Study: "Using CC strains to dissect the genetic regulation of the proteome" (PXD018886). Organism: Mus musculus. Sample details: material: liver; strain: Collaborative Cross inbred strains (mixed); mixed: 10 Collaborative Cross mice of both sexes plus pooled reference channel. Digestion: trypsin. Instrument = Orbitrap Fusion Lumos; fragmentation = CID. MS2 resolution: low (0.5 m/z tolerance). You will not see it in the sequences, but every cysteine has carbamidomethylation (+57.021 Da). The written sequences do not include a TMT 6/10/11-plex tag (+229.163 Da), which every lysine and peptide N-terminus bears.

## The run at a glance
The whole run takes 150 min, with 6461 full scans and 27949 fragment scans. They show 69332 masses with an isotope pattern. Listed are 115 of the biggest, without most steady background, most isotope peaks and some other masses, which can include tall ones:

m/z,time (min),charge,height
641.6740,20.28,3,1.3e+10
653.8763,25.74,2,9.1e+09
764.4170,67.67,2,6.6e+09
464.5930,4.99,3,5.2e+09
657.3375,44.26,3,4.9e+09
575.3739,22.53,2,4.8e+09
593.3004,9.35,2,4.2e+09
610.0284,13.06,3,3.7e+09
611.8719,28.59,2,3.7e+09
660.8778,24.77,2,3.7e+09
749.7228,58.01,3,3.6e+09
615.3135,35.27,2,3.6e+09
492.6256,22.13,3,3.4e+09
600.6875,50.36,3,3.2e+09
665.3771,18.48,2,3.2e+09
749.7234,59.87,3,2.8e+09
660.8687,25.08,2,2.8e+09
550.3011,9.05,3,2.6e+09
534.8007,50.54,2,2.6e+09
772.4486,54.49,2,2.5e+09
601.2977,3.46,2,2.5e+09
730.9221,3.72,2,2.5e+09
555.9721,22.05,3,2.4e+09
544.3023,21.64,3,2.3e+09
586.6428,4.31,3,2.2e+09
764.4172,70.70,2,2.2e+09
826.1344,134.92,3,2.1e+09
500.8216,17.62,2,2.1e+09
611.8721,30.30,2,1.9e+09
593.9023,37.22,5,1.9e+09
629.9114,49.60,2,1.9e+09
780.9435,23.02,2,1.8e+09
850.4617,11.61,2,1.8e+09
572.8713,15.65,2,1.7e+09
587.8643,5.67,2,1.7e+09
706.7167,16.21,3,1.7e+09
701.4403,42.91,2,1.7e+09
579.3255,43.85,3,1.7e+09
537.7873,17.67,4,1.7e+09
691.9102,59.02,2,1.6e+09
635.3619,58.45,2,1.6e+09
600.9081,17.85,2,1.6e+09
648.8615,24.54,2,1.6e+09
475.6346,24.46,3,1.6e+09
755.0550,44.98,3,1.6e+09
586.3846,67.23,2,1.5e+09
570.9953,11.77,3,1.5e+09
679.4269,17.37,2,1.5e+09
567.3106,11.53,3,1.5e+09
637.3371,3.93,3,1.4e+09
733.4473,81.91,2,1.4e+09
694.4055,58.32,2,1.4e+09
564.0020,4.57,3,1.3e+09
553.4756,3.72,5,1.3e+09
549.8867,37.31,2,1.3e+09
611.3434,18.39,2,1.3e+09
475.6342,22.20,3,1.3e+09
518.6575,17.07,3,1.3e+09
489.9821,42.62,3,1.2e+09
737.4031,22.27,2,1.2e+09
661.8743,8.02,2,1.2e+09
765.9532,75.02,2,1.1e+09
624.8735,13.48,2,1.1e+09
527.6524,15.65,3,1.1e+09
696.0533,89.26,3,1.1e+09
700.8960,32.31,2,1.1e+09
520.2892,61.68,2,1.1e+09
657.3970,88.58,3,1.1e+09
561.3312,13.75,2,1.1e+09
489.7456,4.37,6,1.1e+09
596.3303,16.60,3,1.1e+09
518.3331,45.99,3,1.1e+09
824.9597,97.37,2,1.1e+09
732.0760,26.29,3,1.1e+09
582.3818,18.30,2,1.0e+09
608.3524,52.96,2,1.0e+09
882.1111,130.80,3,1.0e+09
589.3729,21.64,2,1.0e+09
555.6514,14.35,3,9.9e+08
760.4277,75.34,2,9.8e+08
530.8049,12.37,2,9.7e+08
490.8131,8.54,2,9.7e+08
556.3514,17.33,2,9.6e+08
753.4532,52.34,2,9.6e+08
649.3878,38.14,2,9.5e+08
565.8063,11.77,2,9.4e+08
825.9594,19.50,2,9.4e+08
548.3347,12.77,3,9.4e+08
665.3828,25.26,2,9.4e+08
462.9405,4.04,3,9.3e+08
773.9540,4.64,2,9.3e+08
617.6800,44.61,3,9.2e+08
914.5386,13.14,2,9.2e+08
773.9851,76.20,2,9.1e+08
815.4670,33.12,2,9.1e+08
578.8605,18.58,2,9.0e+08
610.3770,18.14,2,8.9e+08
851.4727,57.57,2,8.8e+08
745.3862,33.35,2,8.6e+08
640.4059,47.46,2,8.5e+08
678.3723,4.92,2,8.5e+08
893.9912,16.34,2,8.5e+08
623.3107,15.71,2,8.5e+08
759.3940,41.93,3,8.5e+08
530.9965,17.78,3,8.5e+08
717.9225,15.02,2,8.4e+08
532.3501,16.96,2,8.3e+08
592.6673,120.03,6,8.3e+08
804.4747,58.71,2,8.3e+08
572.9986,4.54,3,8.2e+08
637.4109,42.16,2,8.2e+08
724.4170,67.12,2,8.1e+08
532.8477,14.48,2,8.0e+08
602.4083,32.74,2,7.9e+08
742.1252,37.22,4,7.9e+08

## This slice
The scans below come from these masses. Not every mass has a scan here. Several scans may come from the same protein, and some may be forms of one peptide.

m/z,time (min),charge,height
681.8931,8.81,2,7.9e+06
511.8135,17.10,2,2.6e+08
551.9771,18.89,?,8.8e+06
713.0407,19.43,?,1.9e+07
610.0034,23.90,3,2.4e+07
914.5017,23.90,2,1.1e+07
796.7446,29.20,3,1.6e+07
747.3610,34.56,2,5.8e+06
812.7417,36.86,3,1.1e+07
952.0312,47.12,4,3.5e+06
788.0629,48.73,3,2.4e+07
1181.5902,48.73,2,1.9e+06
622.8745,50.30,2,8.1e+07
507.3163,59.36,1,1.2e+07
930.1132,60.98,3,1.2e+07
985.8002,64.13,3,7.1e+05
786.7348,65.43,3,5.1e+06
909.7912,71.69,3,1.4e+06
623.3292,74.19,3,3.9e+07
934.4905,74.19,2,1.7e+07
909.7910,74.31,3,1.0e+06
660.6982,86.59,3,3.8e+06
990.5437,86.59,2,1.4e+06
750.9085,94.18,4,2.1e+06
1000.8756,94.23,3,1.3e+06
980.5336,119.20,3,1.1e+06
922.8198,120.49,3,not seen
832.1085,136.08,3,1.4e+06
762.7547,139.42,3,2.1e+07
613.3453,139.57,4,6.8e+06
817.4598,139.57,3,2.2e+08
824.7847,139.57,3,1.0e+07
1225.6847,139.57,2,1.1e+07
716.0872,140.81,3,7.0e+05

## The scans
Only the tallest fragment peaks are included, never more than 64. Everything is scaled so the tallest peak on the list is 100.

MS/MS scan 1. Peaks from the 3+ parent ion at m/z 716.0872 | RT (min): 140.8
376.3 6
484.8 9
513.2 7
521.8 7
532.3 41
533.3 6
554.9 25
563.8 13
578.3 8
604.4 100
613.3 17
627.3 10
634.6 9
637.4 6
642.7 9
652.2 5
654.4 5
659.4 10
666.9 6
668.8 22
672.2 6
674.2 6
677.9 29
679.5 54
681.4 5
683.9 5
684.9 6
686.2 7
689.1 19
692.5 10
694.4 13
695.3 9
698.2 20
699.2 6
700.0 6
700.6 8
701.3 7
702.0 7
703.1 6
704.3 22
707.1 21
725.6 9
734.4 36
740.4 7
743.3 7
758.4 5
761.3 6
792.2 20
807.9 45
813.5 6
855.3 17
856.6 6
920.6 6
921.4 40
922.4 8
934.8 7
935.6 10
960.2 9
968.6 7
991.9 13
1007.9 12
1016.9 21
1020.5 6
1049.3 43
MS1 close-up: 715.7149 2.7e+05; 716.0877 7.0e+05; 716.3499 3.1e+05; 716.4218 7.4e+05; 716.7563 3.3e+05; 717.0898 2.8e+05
Labelled peaks:
mz,ion
513.2,b(9)²⁺
532.3,y(4)
533.3,y(4) M+1
554.9,b(10)-H2O²⁺
563.8,b(10)²⁺
604.4,b(11)-H2O²⁺
613.3,b(11)²⁺
627.3,b(5)
668.8,b(12)-H2O²⁺
677.9,b(12)²⁺
679.5,y(5)
704.3,y(12)²⁺
734.4,b(13)²⁺
740.4,b(6)
792.2,y(6)
807.9,b(14)²⁺
855.3,b(7)
856.6,b(15)²⁺
921.4,y(7)
922.4,y(7) M+1
968.6,b(8)
1020.5,y(8)
Candidates, best first:
#1 AVAGVIDLGTVEIFPIFR	almost certain, 99%
Protein: Microtubule-actin cross-linking factor 1, isoforms 1/2/3/4 (Macf1, Q9QXZ0)

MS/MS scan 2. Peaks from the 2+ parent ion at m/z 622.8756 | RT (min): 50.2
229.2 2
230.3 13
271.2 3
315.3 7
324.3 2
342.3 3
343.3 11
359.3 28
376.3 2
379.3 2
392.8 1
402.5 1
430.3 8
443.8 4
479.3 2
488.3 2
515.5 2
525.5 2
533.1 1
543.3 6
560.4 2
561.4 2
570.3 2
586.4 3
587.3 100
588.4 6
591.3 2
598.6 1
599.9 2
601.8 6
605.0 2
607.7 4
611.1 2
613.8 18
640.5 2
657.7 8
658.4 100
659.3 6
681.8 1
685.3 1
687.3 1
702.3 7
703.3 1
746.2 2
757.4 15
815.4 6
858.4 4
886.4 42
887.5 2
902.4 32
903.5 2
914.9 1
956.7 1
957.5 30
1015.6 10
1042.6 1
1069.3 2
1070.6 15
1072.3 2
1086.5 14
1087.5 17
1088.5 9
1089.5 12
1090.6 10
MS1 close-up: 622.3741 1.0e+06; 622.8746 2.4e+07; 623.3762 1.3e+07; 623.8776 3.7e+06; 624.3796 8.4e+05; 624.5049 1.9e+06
Labelled peaks:
mz,ion
271.2,y(2)-NH3
315.3,a(1)
342.3,y(3)-NH3
343.3,b(1)
359.3,y(3)
430.3,b(2)
488.3,y(4)
543.3,b(3)
587.3,y(5)
588.4,y(5) M+1
613.8,parent-H2O²⁺
658.4,b(4)
659.3,b(4) M+1
702.3,y(6)
703.3,y(6) M+1
757.4,b(5)
815.4,y(7)
858.4,a(6)
886.4,b(6)
887.5,b(6) M+1
902.4,y(8)
903.5,y(8) M+1
957.5,b(7)
1070.6,b(8)
Candidates, best first:
#1 LSLDVEALR	almost certain, 99%
Protein: Desmoplakin (Dsp, E9Q557)

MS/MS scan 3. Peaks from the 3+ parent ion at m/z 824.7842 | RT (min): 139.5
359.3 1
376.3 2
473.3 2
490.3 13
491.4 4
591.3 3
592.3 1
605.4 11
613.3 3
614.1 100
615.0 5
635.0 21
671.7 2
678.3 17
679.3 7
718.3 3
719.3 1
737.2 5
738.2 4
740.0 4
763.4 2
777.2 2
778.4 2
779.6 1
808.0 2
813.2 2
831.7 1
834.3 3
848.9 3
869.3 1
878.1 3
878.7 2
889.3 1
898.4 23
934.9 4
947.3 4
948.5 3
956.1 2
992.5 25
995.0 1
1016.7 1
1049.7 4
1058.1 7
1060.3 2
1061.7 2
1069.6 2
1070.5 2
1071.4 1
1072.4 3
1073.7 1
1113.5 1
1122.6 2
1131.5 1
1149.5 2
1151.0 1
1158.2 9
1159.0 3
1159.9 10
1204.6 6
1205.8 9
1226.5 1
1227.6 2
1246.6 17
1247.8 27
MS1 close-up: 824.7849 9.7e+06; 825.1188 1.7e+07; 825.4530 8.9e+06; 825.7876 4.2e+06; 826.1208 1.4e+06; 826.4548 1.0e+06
Labelled peaks: no assignments
Candidates, best first: unidentified

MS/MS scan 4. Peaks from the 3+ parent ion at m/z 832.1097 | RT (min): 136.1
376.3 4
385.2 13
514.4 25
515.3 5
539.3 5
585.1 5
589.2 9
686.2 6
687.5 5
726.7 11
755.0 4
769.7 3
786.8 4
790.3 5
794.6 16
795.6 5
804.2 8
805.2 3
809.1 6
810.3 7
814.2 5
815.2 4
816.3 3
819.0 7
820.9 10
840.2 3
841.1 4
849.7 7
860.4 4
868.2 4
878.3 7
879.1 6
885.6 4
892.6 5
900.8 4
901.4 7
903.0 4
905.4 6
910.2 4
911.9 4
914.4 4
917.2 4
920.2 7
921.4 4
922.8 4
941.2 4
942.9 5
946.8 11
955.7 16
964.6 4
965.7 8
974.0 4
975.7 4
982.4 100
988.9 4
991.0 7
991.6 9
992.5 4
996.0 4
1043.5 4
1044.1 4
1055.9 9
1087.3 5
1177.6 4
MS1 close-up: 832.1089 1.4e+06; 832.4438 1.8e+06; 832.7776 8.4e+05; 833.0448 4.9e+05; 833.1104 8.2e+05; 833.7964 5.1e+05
Labelled peaks:
mz,ion
385.2,y(3)
514.4,y(4)
515.3,y(4) M+1
686.2,y(6)
726.7,b(10)²⁺
955.7,b(14)²⁺
964.6,b(6)
982.4,b(15)-H2O²⁺
1043.5,y(9)
1055.9,b(16)²⁺
Candidates, best first:
#1 M[+15.9949]LTPFELVQFDIETAEPLR	highly likely, 90%
Protein: Long-chain fatty acid transport protein 5 (Slc27a5, Q4LDG0)

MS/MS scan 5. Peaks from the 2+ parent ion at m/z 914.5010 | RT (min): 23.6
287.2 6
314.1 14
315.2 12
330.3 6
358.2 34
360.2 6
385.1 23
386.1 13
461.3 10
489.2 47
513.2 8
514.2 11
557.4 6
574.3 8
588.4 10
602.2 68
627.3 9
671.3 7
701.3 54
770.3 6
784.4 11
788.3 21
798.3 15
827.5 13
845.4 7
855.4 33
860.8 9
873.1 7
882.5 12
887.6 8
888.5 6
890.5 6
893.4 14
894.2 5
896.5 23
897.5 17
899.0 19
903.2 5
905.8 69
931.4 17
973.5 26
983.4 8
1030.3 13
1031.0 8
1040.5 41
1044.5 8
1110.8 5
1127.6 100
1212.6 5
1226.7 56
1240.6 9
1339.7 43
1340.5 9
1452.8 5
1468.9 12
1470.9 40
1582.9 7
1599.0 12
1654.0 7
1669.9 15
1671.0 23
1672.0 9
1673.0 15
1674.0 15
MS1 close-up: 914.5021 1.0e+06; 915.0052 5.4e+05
Labelled peaks:
mz,ion
330.3,a(1)
358.2,b(1)
360.2,y(3)
461.3,a(2)
489.2,y(4) or b(2)
574.3,a(3)
588.4,y(5)
602.2,b(3)
701.3,y(6) or b(4)
770.3,b(5)-H2O
788.3,b(5)
798.3,y(7)
827.5,b(6)-H2O
845.4,b(6)
855.4,y(8)
905.8,parent-H2O²⁺
973.5,b(7)
983.4,y(9)
1040.5,y(10)
1127.6,y(11) or b(9)
1212.6,a(10)
1226.7,y(12)
1240.6,b(10)
1339.7,y(13)
1452.8,y(14)-H2O
1468.9,b(12)
1470.9,y(14)
1582.9,b(13)
1654.0,b(14)
Candidates, best first:
#1 QMLVSGQGPLVENAR	almost certain, 99%
Protein: Haloacid dehalogenase-like hydrolase domain-containing 5 (Hdhd5, Q91WM2)

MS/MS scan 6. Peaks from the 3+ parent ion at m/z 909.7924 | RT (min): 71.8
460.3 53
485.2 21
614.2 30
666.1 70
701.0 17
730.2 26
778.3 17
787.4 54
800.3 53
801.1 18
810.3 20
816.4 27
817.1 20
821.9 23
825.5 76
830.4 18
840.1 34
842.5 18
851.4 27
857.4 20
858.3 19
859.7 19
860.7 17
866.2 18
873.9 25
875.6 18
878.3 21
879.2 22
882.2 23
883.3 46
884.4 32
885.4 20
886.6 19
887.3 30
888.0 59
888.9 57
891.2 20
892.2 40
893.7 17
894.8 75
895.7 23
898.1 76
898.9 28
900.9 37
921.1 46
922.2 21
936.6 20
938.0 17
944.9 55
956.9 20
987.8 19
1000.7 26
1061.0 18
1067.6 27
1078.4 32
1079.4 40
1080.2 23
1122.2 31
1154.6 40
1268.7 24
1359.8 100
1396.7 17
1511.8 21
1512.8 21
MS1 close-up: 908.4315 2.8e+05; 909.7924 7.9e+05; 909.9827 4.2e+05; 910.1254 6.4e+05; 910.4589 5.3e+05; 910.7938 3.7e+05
Labelled peaks:
mz,ion
485.2,y(3)
614.2,y(4)
666.1,b(10)²⁺
730.2,b(11)²⁺
778.3,b(12)-H2O²⁺ or a(5)
787.4,b(12)²⁺
800.3,y(20)³⁺
821.9,b(13)-H2O²⁺
840.1,y(6)
851.4,y(14)-H2O²⁺
888.0,b(14)²⁺
921.1,b(6)
922.2,b(6) M+1
944.9,b(15)²⁺
1000.7,b(16)²⁺
1067.6,y(8)
1079.4,b(8)
1080.2,b(8) M+1
1122.2,b(18)²⁺
1154.6,y(9)
1396.7,y(11)
Candidates, best first:
#1 VVTNYN[+0.9840]SAHDQNSNLLIEYFR	about even, 55%
#2 VVTN[+0.9840]YNSAHDQNSNLLIEYFR	less likely, 35%
Localization is not certain.
Protein: Protein-glutamine gamma-glutamyltransferase 2 (Tgm2, P21981)

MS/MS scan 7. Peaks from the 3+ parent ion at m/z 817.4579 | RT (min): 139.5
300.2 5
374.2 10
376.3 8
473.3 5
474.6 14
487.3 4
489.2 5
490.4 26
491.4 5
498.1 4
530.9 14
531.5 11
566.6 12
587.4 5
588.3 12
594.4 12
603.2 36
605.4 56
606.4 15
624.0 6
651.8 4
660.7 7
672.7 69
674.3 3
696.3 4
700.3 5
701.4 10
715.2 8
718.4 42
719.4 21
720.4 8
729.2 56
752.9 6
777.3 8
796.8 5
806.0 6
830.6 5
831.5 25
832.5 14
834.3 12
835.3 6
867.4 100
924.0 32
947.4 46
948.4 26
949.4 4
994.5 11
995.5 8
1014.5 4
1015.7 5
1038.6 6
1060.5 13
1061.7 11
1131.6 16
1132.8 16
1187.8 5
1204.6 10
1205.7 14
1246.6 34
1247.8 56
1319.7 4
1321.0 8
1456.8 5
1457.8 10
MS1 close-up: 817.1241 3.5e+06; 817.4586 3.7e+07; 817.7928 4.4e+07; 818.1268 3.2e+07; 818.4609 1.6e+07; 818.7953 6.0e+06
Labelled peaks:
mz,ion
376.3,y(1)
473.3,y(2)-NH3
490.4,y(2)
491.4,y(2) M+1
530.9,b(8)²⁺
566.6,b(9)²⁺
587.4,y(3)-H2O
588.3,y(3)-NH3
603.2,y(8)²⁺
605.4,y(3)
606.4,y(3) M+1
624.0,b(10)²⁺
672.7,b(11)²⁺
700.3,y(4)-H2O
701.4,y(4)-NH3
718.4,y(4)
719.4,y(4) M+1
729.2,b(12)²⁺
752.9,y(11)²⁺
777.3,b(5)
831.5,y(5)
832.5,y(5) M+1
834.3,b(6)
835.3,b(6) M+1
867.4,b(14)²⁺
947.4,b(7)
948.4,b(7) M+1
994.5,y(6)
995.5,y(6) M+1
1060.5,b(8)
1131.6,b(9)
1187.8,y(8)-NH3
1204.6,y(8)
1246.6,b(10)
1319.7,y(9)
1456.8,b(12)
Candidates, best first:
#1 EGFDVGIIADPLYILDNK	almost certain, 99%
Protein: Long-chain fatty acid transport protein 5 (Slc27a5, Q4LDG0)

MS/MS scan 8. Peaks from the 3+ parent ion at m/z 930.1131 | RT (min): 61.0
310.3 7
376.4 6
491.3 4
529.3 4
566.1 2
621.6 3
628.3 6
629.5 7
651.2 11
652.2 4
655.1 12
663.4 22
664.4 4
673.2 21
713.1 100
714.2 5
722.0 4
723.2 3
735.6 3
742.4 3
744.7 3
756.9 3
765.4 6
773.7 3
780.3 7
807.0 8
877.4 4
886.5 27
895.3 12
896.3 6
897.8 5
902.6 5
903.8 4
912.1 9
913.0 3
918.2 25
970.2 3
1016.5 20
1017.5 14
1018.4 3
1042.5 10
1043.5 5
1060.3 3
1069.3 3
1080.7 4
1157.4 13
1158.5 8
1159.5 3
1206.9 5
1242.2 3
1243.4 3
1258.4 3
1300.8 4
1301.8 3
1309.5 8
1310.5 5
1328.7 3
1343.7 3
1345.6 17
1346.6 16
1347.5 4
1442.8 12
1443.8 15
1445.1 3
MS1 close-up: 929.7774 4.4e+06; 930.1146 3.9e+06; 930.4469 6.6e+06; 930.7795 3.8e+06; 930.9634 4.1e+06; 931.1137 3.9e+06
Labelled peaks: no assignments
Candidates, best first: none found

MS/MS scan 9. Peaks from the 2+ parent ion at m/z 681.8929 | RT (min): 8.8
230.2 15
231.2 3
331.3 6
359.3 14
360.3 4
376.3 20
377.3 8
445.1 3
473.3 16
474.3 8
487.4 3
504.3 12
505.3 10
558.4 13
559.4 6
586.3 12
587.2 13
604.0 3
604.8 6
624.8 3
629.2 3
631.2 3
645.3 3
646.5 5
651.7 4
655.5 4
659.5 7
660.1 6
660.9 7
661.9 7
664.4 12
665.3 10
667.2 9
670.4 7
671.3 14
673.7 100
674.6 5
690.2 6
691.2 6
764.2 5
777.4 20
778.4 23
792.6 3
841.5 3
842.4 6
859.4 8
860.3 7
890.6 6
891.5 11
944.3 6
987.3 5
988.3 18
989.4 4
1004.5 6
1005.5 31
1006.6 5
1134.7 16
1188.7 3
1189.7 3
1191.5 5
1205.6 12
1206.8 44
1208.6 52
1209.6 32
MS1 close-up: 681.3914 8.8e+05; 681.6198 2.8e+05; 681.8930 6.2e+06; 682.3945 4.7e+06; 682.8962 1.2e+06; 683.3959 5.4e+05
Labelled peaks:
mz,ion
331.3,a(1)
359.3,b(1) or y(1)-NH3
376.3,y(1)
473.3,b(2)
487.4,y(2)-NH3
504.3,y(2)
558.4,a(3)
586.3,b(3)
655.5,b(4)-H2O
777.4,y(4)
841.5,b(5)-H2O
842.4,b(5)-NH3
859.4,b(5)
890.6,y(5)
1004.5,y(6)
Candidates, best first:
#1 ENLSWQK	almost certain, 99%
Protein: Desmoplakin (Dsp, E9Q557)

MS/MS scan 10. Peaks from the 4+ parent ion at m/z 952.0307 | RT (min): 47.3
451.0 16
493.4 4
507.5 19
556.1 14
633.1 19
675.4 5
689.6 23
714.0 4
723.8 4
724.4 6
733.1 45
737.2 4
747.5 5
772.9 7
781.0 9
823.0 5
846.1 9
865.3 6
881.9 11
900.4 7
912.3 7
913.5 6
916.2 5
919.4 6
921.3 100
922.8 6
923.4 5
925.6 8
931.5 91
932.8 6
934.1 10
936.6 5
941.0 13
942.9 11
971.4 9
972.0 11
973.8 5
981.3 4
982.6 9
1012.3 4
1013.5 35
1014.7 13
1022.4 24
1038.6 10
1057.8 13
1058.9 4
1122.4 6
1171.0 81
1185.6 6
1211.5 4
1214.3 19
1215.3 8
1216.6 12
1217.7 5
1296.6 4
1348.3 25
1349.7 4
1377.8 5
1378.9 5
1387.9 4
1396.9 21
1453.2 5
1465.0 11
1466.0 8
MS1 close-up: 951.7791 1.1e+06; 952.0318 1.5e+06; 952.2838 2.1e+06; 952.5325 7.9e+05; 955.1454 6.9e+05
Labelled peaks:
mz,ion
451.0,b(4)²⁺
507.5,b(5)²⁺
556.1,b(6)²⁺
633.1,b(8)²⁺ or y(4)
689.6,b(9)²⁺
733.1,b(10)²⁺
781.0,y(21)³⁺
823.0,y(14)²⁺
846.1,b(12)²⁺
881.9,b(13)²⁺
900.4,b(4)
921.3,y(16)²⁺
931.5,y(26)³⁺
971.4,y(17)²⁺
982.6,b(15)²⁺
1013.5,b(5)
1014.7,b(5) M+1
1022.4,y(18)²⁺ or b(16)-H2O²⁺
1057.8,y(19)²⁺
1171.0,y(21)²⁺
1185.6,y(10)-H2O
1214.3,y(22)²⁺ or b(20)-H2O²⁺
1377.8,b(9)
1378.9,b(9) M+1
1465.0,b(10)
1466.0,b(10) M+1
Candidates, best first:
#1 SKPELPPGLSPEATTPVTPSRPEGGETGLSK at M+1	highly likely, 85%
#2 anything else	less likely, 15%
Protein: Partner of Y14 and mago (Pym1, Q8CHP5)

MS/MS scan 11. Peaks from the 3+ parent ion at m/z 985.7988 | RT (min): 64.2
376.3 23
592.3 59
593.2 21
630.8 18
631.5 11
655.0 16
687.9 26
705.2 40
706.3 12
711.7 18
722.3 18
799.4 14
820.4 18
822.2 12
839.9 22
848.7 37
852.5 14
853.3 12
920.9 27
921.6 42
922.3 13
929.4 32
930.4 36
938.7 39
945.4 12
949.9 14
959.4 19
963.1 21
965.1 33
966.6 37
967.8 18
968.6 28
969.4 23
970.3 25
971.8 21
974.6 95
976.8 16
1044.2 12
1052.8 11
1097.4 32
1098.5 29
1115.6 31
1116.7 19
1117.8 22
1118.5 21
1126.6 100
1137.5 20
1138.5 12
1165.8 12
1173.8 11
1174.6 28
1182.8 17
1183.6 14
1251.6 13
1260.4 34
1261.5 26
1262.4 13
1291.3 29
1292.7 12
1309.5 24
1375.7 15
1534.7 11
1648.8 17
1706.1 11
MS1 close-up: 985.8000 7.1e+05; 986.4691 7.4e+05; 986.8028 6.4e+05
Labelled peaks:
mz,ion
376.3,y(1)
592.3,y(3) or b(3)
655.0,y(10)²⁺
687.9,b(10)²⁺
705.2,y(4)
706.3,y(4) M+1
711.7,y(11)²⁺
822.2,b(5)
848.7,y(14)²⁺
852.5,y(5)
930.4,y(15)²⁺
938.7,b(15)²⁺
966.6,y(6)
1052.8,b(17)²⁺
1097.4,b(7)
1118.5,y(18)²⁺
1137.5,y(8)
1138.5,y(8) M+1
1182.8,y(19)²⁺ or b(19)²⁺
1251.6,y(9)
1260.4,b(8)
1261.5,b(8) M+1
1534.7,b(11)
Candidates, best first:
#1 MACETFQYGGCLGNGNNFISEK	almost certain, 99%
Protein: Protein AMBP (Ambp, Q07456)

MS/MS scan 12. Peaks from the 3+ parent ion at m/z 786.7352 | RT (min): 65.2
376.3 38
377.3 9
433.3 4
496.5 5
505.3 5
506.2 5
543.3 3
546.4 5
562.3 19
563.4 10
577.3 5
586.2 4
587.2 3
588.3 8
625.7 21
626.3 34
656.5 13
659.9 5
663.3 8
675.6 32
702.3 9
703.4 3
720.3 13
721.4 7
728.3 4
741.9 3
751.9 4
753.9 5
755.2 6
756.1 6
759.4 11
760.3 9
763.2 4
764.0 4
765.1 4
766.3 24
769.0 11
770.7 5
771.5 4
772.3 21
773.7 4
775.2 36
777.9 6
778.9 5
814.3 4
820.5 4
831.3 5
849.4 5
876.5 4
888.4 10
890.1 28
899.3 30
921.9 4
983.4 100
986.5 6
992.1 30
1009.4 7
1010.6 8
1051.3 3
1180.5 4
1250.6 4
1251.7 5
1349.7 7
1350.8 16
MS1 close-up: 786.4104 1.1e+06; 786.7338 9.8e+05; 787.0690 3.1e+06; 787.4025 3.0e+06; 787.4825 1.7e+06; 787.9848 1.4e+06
Labelled peaks:
mz,ion
376.3,y(1)
377.3,y(1) M+1
505.3,y(6)²⁺
562.3,y(2)
577.3,b(3)
626.3,b(9)²⁺
663.3,y(3)
675.6,b(10)²⁺
702.3,y(4)-H2O
720.3,y(4)
721.4,y(4) M+1
772.3,b(5)-NH3
831.3,y(5)-H2O
849.4,y(5)
888.4,b(6)
890.1,b(14)-H2O²⁺
899.3,b(14)²⁺
983.4,b(15)-H2O²⁺
992.1,b(15)²⁺
1009.4,y(6)
1250.6,b(9)
1349.7,b(10)
Candidates, best first:
#1 SLM[+15.9949]PDVYQAVCEGTWK	almost certain, 99%
Protein: a variant or close relative of Long-chain fatty acid transport protein 5 (Slc27a5, Q4LDG0)

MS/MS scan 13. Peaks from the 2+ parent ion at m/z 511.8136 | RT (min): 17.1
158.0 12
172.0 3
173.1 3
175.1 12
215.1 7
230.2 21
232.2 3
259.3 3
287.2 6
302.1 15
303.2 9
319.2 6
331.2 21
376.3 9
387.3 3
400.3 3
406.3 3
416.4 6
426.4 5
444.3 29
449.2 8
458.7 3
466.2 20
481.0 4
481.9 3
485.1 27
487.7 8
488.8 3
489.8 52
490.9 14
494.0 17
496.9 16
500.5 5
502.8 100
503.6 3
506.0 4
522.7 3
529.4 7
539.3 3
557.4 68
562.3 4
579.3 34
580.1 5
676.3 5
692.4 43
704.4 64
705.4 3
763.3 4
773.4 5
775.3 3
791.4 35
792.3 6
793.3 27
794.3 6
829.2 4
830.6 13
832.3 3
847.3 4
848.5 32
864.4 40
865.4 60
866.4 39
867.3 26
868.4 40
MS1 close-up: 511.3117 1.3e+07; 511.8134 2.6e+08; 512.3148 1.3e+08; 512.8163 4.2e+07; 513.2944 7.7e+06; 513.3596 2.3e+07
Labelled peaks:
mz,ion
158.0,y(1)-NH3
175.1,y(1)
215.1,y(2)-NH3
232.2,y(2)
302.1,y(3)-NH3
319.2,y(3)
331.2,b(1)
426.4,b(2)-H2O
444.3,b(2)
449.2,y(4)-NH3
466.2,y(4)
502.8,parent-H2O²⁺
529.4,a(3)
539.3,b(3)-H2O
557.4,b(3)
562.3,y(5)-NH3
579.3,y(5)
580.1,y(5) M+1
692.4,y(6)
704.4,b(4)
705.4,b(4) M+1
773.4,b(5)-H2O
791.4,b(5)
792.3,b(5) M+1
830.6,b(6)-H2O
848.5,b(6)
Candidates, best first:
#1 TLLFSGR	almost certain, 99%
Protein: Carbonic anhydrase 5A, mitochondrial (Ca5a, P23589)

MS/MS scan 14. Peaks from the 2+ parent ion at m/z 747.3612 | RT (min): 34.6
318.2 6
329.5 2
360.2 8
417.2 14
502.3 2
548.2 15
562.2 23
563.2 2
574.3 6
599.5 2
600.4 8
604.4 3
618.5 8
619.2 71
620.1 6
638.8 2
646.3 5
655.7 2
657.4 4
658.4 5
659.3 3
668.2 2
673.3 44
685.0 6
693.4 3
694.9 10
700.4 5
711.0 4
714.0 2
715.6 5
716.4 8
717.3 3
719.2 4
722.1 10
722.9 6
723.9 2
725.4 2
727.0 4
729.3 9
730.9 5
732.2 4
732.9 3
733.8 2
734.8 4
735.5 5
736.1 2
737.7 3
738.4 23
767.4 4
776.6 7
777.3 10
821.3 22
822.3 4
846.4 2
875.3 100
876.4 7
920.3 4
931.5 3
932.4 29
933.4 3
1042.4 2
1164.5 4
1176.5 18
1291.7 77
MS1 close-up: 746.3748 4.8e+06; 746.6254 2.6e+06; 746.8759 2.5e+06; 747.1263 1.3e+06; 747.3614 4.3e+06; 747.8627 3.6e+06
Labelled peaks:
mz,ion
318.2,y(3)
562.2,y(5)
563.2,y(5) M+1
574.3,b(3)
619.2,y(6)
620.1,y(6) M+1
673.3,b(4)
716.4,a(5)
732.2,y(7)-H2O
738.4,parent-H2O²⁺
821.3,y(8)
822.3,y(8) M+1
875.3,b(6)
876.4,b(6) M+1
920.3,y(9)
932.4,b(7)
933.4,b(7) M+1
1176.5,b(9)
1291.7,b(10)
Candidates, best first:
#1 DTQVAMGPFDPS	almost certain, 99%
Protein: Carbonic anhydrase 5A, mitochondrial (Ca5a, P23589)

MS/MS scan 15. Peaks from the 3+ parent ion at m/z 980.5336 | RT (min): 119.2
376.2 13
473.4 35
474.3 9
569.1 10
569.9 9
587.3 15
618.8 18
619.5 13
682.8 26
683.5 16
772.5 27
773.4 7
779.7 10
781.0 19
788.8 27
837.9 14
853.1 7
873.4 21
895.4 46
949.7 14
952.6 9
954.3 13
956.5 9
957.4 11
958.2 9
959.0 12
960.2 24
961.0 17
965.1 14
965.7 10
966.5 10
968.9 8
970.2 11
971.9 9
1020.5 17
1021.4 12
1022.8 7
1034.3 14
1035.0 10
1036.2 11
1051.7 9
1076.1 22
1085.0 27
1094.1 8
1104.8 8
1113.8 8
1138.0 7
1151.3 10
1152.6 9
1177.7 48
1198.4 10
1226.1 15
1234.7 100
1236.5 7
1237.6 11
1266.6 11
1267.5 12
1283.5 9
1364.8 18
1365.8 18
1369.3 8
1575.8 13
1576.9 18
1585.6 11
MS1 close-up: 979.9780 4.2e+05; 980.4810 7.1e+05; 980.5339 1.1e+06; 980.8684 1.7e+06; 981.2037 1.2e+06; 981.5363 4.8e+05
Labelled peaks:
mz,ion
376.2,y(1)
473.4,y(2)
474.3,y(2) M+1
587.3,y(3) or b(3)
618.8,b(9)²⁺
682.8,b(10)²⁺
772.5,y(5) or b(12)-NH3²⁺
781.0,b(12)²⁺
788.8,y(12)²⁺
837.9,b(13)²⁺
873.4,y(6)
895.4,b(14)²⁺
959.0,y(15)²⁺
1020.5,y(7)
1021.4,y(7) M+1
1034.3,b(16)²⁺
1035.0,y(17)-H2O²⁺
1085.0,b(17)²⁺
1236.5,b(9)
1266.6,y(9)
1364.8,b(10)
1365.8,b(10) M+1
1575.8,y(12)
Candidates, best first:
#1 LFPHEVANVQPVLDMFTGQNPK	almost certain, 99%
Protein: Tubulin-specific chaperone D (Tbcd, Q8BYA0)

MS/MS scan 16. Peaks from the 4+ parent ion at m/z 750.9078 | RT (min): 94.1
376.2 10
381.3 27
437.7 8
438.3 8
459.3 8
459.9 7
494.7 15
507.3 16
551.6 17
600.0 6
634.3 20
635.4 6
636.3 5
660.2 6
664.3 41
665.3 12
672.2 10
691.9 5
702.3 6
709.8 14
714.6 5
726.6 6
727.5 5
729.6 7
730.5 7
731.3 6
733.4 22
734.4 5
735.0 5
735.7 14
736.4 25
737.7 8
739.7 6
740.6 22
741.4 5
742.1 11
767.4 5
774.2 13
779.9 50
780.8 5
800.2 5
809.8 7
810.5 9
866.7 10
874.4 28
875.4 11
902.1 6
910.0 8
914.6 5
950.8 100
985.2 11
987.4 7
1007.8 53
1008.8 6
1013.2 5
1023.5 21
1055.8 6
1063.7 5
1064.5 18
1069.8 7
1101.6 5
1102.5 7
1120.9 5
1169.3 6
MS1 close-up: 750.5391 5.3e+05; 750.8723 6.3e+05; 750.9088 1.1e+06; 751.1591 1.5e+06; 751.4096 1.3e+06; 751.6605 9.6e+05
Labelled peaks:
mz,ion
381.3,b(5)²⁺
551.6,y(11)²⁺ or b(8)²⁺
634.3,y(19)³⁺
664.3,b(4)
665.3,b(4) M+1
672.2,y(20)³⁺
702.3,y(14)²⁺
709.8,y(21)³⁺
733.4,a(5)
779.9,y(23)³⁺
866.7,y(17)²⁺
874.4,b(6)
875.4,b(6) M+1
902.1,y(18)²⁺
950.8,b(16)²⁺ or y(19)²⁺
1007.8,y(20)²⁺
1064.5,y(21)²⁺
1169.3,y(23)²⁺
Candidates, best first:
#1 SLSFPILNPALSQSSQPSPPLPGSHGR	highly likely, 90%
Protein: RING finger protein 214 (Rnf214, Q8BFU3)

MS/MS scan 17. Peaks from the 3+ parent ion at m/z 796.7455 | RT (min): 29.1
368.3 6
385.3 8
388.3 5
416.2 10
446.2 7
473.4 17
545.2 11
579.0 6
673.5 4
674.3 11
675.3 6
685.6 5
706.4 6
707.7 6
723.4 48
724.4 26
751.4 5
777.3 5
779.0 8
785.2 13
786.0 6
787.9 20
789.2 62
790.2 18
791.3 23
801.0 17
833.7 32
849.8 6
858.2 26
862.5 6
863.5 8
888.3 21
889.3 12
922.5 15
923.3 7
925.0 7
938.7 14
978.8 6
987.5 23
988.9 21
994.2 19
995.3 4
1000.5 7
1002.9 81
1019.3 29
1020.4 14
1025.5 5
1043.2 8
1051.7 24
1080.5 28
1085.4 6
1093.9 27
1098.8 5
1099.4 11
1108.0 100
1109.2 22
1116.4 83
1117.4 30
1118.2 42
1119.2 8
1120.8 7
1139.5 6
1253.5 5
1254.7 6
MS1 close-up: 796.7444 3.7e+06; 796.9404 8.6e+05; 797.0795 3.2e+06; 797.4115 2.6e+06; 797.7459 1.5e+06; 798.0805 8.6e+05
Labelled peaks:
mz,ion
385.3,y(3)
388.3,a(2)
416.2,b(2)
545.2,b(3)
579.0,y(9)²⁺
674.3,b(4)
675.3,b(4) M+1
706.4,y(6)-NH3
723.4,y(6)
724.4,y(6) M+1
751.4,y(12)²⁺
789.2,b(5)
790.2,b(5) M+1
833.7,b(12)²⁺
858.2,y(14)²⁺
862.5,y(7)-NH3
888.3,b(6)
889.3,b(6) M+1
922.5,y(15)²⁺
938.7,b(14)²⁺
987.5,y(16)²⁺
1002.9,b(15)²⁺
1019.3,b(7)
1020.4,b(7) M+1
1025.5,y(8)-NH3
1051.7,y(17)²⁺
1108.0,b(17)²⁺
1139.5,y(9)-NH3
1253.5,y(10)-NH3
Candidates, best first:
#1 GEEEDVMVNNYRPLQPLR	almost certain, 99%
Protein: Carbonic anhydrase 5A, mitochondrial (Ca5a, P23589)

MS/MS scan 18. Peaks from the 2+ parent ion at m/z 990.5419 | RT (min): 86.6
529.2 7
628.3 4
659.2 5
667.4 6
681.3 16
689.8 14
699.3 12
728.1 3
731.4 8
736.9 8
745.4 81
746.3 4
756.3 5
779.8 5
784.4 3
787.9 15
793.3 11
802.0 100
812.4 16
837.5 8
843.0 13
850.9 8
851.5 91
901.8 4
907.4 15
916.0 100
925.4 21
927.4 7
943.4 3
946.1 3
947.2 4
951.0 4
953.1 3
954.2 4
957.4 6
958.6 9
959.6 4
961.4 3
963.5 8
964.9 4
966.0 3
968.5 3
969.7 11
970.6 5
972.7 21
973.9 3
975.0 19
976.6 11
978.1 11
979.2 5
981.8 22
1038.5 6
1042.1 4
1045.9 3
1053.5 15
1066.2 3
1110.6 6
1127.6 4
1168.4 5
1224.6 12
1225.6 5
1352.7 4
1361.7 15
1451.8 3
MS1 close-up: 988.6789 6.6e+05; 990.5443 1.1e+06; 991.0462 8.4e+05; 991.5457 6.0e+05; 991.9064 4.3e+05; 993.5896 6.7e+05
Labelled peaks:
mz,ion
529.2,b(3)
628.3,b(4)
681.3,b(5)-H2O
699.3,b(5)
745.4,b(12)²⁺
756.3,y(6)
784.4,a(6)
802.0,b(13)²⁺
812.4,b(6)
851.5,b(14)²⁺
907.4,b(7)-H2O
916.0,b(15)²⁺
925.4,b(7)
927.4,y(8)
981.8,parent-H2O²⁺
1038.5,y(9)-NH3
1053.5,b(8)
1110.6,b(9)
1168.4,y(10)
1224.6,b(10)
1225.6,b(10) M+1
1352.7,y(12)
1361.7,b(11)
1451.8,y(13)
Candidates, best first:
#1 LGEVALLQGNHQIVEM	almost certain, 99%
Protein: Coatomer subunit alpha (Copa, Q8CIE6)

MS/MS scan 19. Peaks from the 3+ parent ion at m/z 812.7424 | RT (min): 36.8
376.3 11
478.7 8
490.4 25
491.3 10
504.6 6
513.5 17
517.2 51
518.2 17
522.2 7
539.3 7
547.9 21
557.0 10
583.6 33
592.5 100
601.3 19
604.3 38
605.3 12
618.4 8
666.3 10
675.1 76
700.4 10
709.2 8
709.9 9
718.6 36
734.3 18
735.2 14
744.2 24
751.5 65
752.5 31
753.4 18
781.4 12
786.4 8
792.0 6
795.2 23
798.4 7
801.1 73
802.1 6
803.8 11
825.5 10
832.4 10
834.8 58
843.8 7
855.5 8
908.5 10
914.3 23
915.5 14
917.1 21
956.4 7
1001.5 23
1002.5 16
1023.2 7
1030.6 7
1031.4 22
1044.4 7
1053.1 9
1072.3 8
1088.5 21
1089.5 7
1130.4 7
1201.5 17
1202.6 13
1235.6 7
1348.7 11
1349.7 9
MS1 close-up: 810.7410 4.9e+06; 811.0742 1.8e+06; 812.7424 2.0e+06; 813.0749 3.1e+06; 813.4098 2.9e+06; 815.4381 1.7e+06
Labelled peaks:
mz,ion
376.3,y(1) or y(4)²⁺
490.4,y(2)
491.3,y(2) M+1
513.5,b(9)-H2O²⁺
517.2,b(3)
518.2,b(3) M+1
522.2,b(9)²⁺
557.0,b(10)-H2O²⁺
592.5,b(11)-H2O²⁺
601.3,b(11)²⁺
604.3,y(3)
605.3,y(3) M+1
618.4,y(8)²⁺
675.1,b(12)²⁺
718.6,b(13)²⁺
734.3,y(4)-NH3
751.5,y(4)
752.5,y(4) M+1
798.4,b(6)
855.5,b(7)
914.3,y(5)
915.5,y(5) M+1
917.1,b(16)²⁺
956.4,b(8)
1001.5,y(6)
1002.5,y(6) M+1
1031.4,b(18)²⁺
1088.5,y(7)
1089.5,y(7) M+1
1130.4,b(10)
1201.5,b(11)
1202.6,b(11) M+1
1235.6,y(8)
1348.7,b(12)
1349.7,b(12) M+1
Candidates, best first:
#1 GETPPSGTSSAFSSYFNNK	almost certain, 99%
Protein: Disabled homolog 2 (Dab2, P98078)

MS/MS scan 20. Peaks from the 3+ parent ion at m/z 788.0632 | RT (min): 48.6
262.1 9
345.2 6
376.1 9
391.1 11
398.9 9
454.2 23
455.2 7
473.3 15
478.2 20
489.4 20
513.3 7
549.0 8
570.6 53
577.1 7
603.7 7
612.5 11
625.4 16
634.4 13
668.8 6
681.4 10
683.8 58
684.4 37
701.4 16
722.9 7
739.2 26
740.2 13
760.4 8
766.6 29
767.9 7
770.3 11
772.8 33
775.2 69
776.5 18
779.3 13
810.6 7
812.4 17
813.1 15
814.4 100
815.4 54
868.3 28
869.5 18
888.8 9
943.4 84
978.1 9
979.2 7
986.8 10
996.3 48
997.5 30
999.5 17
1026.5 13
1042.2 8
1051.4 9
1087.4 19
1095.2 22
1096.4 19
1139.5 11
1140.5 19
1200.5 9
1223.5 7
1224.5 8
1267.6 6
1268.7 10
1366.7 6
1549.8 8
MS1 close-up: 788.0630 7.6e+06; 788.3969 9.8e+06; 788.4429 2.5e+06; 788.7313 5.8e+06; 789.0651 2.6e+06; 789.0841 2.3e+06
Labelled peaks:
mz,ion
262.1,y(2)
345.2,b(1)
391.1,y(3)
478.2,y(4)
513.3,b(3)
570.6,b(9)²⁺
612.5,y(10)²⁺
625.4,b(10)-H2O²⁺ or y(5)
634.4,b(10)²⁺
668.8,y(11)²⁺
683.8,b(11)²⁺
701.4,b(5)
739.2,y(6)
740.2,y(6) M+1
775.2,y(13)²⁺
812.4,b(13)²⁺
814.4,b(6)
815.4,b(6) M+1
868.3,y(7)
943.4,b(15)²⁺
986.8,b(16)²⁺
996.3,y(8)
997.5,y(8) M+1
1026.5,b(8)
1042.2,b(17)-H2O²⁺
1051.4,b(17)²⁺
1139.5,b(9)
1223.5,y(10)
1267.6,b(10)
1366.7,b(11)
Candidates, best first:
#1 DPASTLPDIQVQENFSESR	almost certain, 99%
Protein: Protein AMBP (Ambp, Q07456)

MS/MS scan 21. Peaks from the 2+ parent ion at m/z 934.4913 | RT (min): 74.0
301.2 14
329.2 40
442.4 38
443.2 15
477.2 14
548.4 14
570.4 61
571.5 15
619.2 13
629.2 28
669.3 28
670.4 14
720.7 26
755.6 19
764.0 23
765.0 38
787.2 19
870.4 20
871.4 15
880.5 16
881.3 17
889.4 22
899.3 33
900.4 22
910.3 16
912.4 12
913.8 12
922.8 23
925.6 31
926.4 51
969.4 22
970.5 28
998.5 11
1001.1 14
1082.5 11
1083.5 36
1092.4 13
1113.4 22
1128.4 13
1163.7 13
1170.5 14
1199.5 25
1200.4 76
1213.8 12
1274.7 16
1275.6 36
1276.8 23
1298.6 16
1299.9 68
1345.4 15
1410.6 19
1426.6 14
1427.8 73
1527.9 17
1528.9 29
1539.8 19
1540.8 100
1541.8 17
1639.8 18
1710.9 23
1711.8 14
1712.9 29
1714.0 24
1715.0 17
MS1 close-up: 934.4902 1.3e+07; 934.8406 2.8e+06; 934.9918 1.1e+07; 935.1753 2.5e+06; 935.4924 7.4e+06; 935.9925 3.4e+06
Labelled peaks:
mz,ion
301.2,a(1)
329.2,b(1)
442.4,b(2)
443.2,b(2) M+1
570.4,b(3)
571.5,b(3) M+1
669.3,b(4)
670.4,b(4) M+1
870.4,b(6)
881.3,y(7)-H2O
899.3,y(7)
900.4,y(7) M+1
925.6,parent-H2O²⁺
926.4,parent-NH3²⁺
969.4,b(7)
998.5,y(8)
1082.5,b(8)
1199.5,y(10)
1298.6,y(11)
1426.6,y(12)
1539.8,y(13)
Candidates, best first:
#1 VIQVSNVLSFCGCR	almost certain, 99%
Protein: Long-chain fatty acid transport protein 5 (Slc27a5, Q4LDG0)

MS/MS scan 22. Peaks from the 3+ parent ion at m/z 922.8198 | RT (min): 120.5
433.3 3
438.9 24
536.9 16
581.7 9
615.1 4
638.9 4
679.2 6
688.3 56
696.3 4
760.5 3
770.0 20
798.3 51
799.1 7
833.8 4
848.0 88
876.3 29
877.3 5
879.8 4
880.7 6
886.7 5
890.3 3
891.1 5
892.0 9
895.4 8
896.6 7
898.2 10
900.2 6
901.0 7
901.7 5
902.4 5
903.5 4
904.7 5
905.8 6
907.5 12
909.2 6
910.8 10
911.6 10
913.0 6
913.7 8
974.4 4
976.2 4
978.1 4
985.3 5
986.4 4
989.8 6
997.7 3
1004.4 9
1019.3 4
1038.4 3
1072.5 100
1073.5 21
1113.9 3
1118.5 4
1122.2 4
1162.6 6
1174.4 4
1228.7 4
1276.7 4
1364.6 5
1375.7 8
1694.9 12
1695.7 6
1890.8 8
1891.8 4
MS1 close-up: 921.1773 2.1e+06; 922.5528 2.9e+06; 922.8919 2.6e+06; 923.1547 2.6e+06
Labelled peaks:
mz,ion
433.3,y(2)
438.9,y(6)²⁺
536.9,y(8)²⁺
581.7,b(8)²⁺
615.1,y(10)²⁺
688.3,b(10)²⁺
696.3,y(11)²⁺
770.0,b(11)²⁺
798.3,b(12)²⁺
848.0,b(13)²⁺
876.3,y(6)
877.3,y(6) M+1
1072.5,y(8)
1073.5,y(8) M+1
1162.6,b(8)
1228.7,y(10)
1276.7,b(9)
1375.7,b(10)
1694.9,b(13)
1695.7,b(13) M+1
1890.8,b(15)
1891.8,b(15) M+1
Candidates, best first:
#1 SLDFLEEVNVYGVPVPGCEGK	highly likely, 90%
Protein: Long-chain fatty acid transport protein 5 (Slc27a5, Q4LDG0)

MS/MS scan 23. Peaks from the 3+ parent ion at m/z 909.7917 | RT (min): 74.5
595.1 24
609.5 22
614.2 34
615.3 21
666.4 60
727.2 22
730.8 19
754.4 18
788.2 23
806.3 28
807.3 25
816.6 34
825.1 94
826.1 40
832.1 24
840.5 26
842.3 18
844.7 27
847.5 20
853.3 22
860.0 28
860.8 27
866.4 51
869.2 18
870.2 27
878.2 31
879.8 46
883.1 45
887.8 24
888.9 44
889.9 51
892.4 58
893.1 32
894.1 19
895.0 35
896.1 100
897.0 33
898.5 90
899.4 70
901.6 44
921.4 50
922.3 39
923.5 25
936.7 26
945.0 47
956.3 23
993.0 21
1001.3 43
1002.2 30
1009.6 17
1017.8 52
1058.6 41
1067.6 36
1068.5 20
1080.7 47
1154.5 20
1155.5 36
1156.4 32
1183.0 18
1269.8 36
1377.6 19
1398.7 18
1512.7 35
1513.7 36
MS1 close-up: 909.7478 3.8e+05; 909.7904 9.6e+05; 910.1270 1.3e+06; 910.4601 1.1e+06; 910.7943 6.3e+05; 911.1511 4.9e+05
Labelled peaks:
mz,ion
614.2,y(4)
666.4,b(10)²⁺
727.2,y(5)
730.8,b(11)²⁺
806.3,b(5)
825.1,y(13)²⁺
840.5,y(6)
887.8,b(14)²⁺
921.4,b(6)
1001.3,b(16)²⁺
1067.6,y(8)
1068.5,y(8) M+1
1154.5,y(9)
Candidates, best first:
#1 VVTNYN[+0.9840]SAHDQNSNLLIEYFR	about even, 40%
#2 VVTN[+0.9840]YNSAHDQNSNLLIEYFR	less likely, 25%
#3 VVTNYNSAHDQNSN[+0.9840]LLIEYFR	less likely, 15%
#4 VVTNYNSAHDQN[+0.9840]SNLLIEYFR	less likely, 10%
Localization is not certain.
Protein: Protein-glutamine gamma-glutamyltransferase 2 (Tgm2, P21981)

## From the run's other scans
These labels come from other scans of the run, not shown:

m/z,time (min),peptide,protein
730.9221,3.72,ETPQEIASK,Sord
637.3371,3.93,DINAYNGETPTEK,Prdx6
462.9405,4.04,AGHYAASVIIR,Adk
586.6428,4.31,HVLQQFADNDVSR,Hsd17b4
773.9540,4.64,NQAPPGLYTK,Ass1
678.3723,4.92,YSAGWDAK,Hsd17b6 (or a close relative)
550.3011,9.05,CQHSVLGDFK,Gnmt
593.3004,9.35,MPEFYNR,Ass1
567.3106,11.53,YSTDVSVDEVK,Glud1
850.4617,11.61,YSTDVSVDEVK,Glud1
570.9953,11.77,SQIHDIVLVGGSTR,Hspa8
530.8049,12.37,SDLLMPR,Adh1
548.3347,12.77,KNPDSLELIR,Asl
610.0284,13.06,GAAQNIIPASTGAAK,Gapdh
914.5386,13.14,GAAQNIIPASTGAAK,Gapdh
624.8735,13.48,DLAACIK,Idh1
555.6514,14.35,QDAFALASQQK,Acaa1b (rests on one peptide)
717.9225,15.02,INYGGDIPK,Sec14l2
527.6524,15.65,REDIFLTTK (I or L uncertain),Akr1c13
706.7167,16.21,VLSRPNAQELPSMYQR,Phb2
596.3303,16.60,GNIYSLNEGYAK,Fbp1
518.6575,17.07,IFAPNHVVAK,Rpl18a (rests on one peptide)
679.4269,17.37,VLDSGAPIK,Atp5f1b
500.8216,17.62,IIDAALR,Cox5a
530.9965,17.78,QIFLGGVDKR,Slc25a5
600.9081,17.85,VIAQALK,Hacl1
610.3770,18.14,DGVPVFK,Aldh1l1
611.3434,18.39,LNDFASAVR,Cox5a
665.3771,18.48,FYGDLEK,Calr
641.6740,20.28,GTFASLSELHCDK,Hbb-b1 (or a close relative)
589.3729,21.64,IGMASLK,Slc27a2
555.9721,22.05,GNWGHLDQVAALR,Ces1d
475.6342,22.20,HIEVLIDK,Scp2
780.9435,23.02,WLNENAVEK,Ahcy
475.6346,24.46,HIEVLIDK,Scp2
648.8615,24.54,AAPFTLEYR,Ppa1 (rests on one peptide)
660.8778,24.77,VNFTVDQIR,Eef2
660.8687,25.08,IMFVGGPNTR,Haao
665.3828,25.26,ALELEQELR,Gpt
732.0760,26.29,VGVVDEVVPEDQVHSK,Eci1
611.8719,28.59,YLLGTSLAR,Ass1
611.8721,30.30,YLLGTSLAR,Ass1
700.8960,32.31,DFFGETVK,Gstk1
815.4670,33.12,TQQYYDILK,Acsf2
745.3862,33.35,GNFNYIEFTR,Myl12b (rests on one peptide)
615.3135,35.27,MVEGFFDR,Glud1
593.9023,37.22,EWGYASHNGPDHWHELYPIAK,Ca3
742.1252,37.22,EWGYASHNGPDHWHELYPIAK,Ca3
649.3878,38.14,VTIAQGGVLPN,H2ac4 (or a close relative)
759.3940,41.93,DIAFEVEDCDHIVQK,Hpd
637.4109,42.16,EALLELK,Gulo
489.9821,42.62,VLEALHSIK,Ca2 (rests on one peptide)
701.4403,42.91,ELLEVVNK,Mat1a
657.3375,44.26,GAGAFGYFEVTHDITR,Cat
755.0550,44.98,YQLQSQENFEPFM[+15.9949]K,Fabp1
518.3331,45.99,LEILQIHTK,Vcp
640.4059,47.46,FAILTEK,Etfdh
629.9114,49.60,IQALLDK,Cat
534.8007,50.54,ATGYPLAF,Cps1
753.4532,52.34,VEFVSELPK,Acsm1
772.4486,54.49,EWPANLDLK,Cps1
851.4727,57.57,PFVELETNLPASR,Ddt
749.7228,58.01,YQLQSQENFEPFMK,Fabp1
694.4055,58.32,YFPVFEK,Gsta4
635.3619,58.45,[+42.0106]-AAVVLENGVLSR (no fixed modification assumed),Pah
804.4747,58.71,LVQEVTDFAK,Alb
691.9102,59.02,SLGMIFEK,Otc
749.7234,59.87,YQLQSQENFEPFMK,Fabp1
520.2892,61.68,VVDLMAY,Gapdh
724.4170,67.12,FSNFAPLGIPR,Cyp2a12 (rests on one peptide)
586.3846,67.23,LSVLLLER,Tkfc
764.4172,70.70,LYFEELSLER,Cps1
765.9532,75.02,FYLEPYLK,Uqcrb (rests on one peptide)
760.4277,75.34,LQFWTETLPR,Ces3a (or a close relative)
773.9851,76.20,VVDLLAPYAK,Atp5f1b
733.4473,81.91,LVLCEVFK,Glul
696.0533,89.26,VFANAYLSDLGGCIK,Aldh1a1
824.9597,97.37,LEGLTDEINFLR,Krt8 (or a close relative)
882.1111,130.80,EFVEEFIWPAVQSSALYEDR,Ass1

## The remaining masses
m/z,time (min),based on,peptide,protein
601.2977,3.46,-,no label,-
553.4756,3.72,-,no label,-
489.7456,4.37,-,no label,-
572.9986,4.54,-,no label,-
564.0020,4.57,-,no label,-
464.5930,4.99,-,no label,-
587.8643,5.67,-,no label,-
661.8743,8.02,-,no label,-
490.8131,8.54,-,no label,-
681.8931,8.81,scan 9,ENLSWQK,Dsp
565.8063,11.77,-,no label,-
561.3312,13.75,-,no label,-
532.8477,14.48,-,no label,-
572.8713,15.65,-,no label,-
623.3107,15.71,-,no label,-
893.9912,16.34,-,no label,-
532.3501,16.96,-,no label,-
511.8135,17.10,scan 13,TLLFSGR,Ca5a
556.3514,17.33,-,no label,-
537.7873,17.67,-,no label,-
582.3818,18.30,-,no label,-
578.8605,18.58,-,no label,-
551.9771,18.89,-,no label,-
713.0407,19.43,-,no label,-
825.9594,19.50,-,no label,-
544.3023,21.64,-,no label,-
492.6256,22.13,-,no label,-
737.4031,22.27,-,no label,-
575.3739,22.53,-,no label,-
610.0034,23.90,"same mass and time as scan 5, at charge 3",QMLVSGQGPLVENAR,Hdhd5
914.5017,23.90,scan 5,QMLVSGQGPLVENAR,Hdhd5
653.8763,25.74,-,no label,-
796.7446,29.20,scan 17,GEEEDVMVNNYRPLQPLR,Ca5a
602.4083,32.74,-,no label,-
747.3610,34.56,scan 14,DTQVAMGPFDPS,Ca5a
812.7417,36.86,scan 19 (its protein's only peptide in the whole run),GETPPSGTSSAFSSYFNNK,Dab2 (rests on one peptide)
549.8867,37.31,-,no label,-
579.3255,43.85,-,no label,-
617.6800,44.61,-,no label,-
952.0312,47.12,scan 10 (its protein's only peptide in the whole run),SKPELPPGLSPEATTPVTPSRPEGGETGLSK at M+1,Pym1 (rests on one peptide)
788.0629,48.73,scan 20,DPASTLPDIQVQENFSESR,Ambp
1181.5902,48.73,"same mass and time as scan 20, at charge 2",DPASTLPDIQVQENFSESR,Ambp
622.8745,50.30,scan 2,LSLDVEALR,Dsp
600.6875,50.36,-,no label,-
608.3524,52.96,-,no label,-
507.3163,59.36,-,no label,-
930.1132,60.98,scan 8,no label,-
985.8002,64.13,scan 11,MACETFQYGGCLGNGNNFISEK,Ambp
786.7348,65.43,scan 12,SLM[+15.9949]PDVYQAVCEGTWK,a variant or close relative of Slc27a5
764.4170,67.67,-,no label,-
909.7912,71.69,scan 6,VVTNYN[+0.9840]SAHDQNSNLLIEYFR (site uncertain),Tgm2
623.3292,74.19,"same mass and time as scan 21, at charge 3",VIQVSNVLSFCGCR,Slc27a5
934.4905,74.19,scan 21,VIQVSNVLSFCGCR,Slc27a5
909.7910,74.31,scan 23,VVTNYN[+0.9840]SAHDQNSNLLIEYFR (site uncertain),Tgm2
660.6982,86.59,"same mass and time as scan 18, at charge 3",LGEVALLQGNHQIVEM,Copa
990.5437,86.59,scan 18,LGEVALLQGNHQIVEM,Copa
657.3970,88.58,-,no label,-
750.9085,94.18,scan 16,SLSFPILNPALSQSSQPSPPLPGSHGR,Rnf214
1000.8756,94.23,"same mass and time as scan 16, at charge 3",SLSFPILNPALSQSSQPSPPLPGSHGR,Rnf214
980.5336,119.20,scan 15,LFPHEVANVQPVLDMFTGQNPK,Tbcd
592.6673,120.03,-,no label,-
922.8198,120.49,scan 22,SLDFLEEVNVYGVPVPGCEGK,Slc27a5
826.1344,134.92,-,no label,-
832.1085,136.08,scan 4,M[+15.9949]LTPFELVQFDIETAEPLR,Slc27a5
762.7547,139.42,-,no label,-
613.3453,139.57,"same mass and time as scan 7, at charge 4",EGFDVGIIADPLYILDNK,Slc27a5
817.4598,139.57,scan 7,EGFDVGIIADPLYILDNK,Slc27a5
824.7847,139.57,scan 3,no label,-
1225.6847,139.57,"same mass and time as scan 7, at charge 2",EGFDVGIIADPLYILDNK,Slc27a5
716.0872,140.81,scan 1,AVAGVIDLGTVEIFPIFR,Macf1

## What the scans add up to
- Scans 2 and 9: 2 peptides of Desmoplakin (Dsp, E9Q557). These scans cover residues 1163-1169 and 1669-1677 of its 2883 residues.
- Scans 4, 7, 12, 21 and 22: 5 peptides of Long-chain fatty acid transport protein 5 (Slc27a5, Q4LDG0) or of its close relatives.
- Scans 11 and 20: 2 peptides of Protein AMBP (Ambp, Q07456). These scans cover residues 20-38 and 253-274 of its 349 residues.
- Scans 13, 14 and 17: 3 peptides of Carbonic anhydrase 5A, mitochondrial (Ca5a, P23589). These scans cover residues 201-212 and 258-282 of its 299 residues.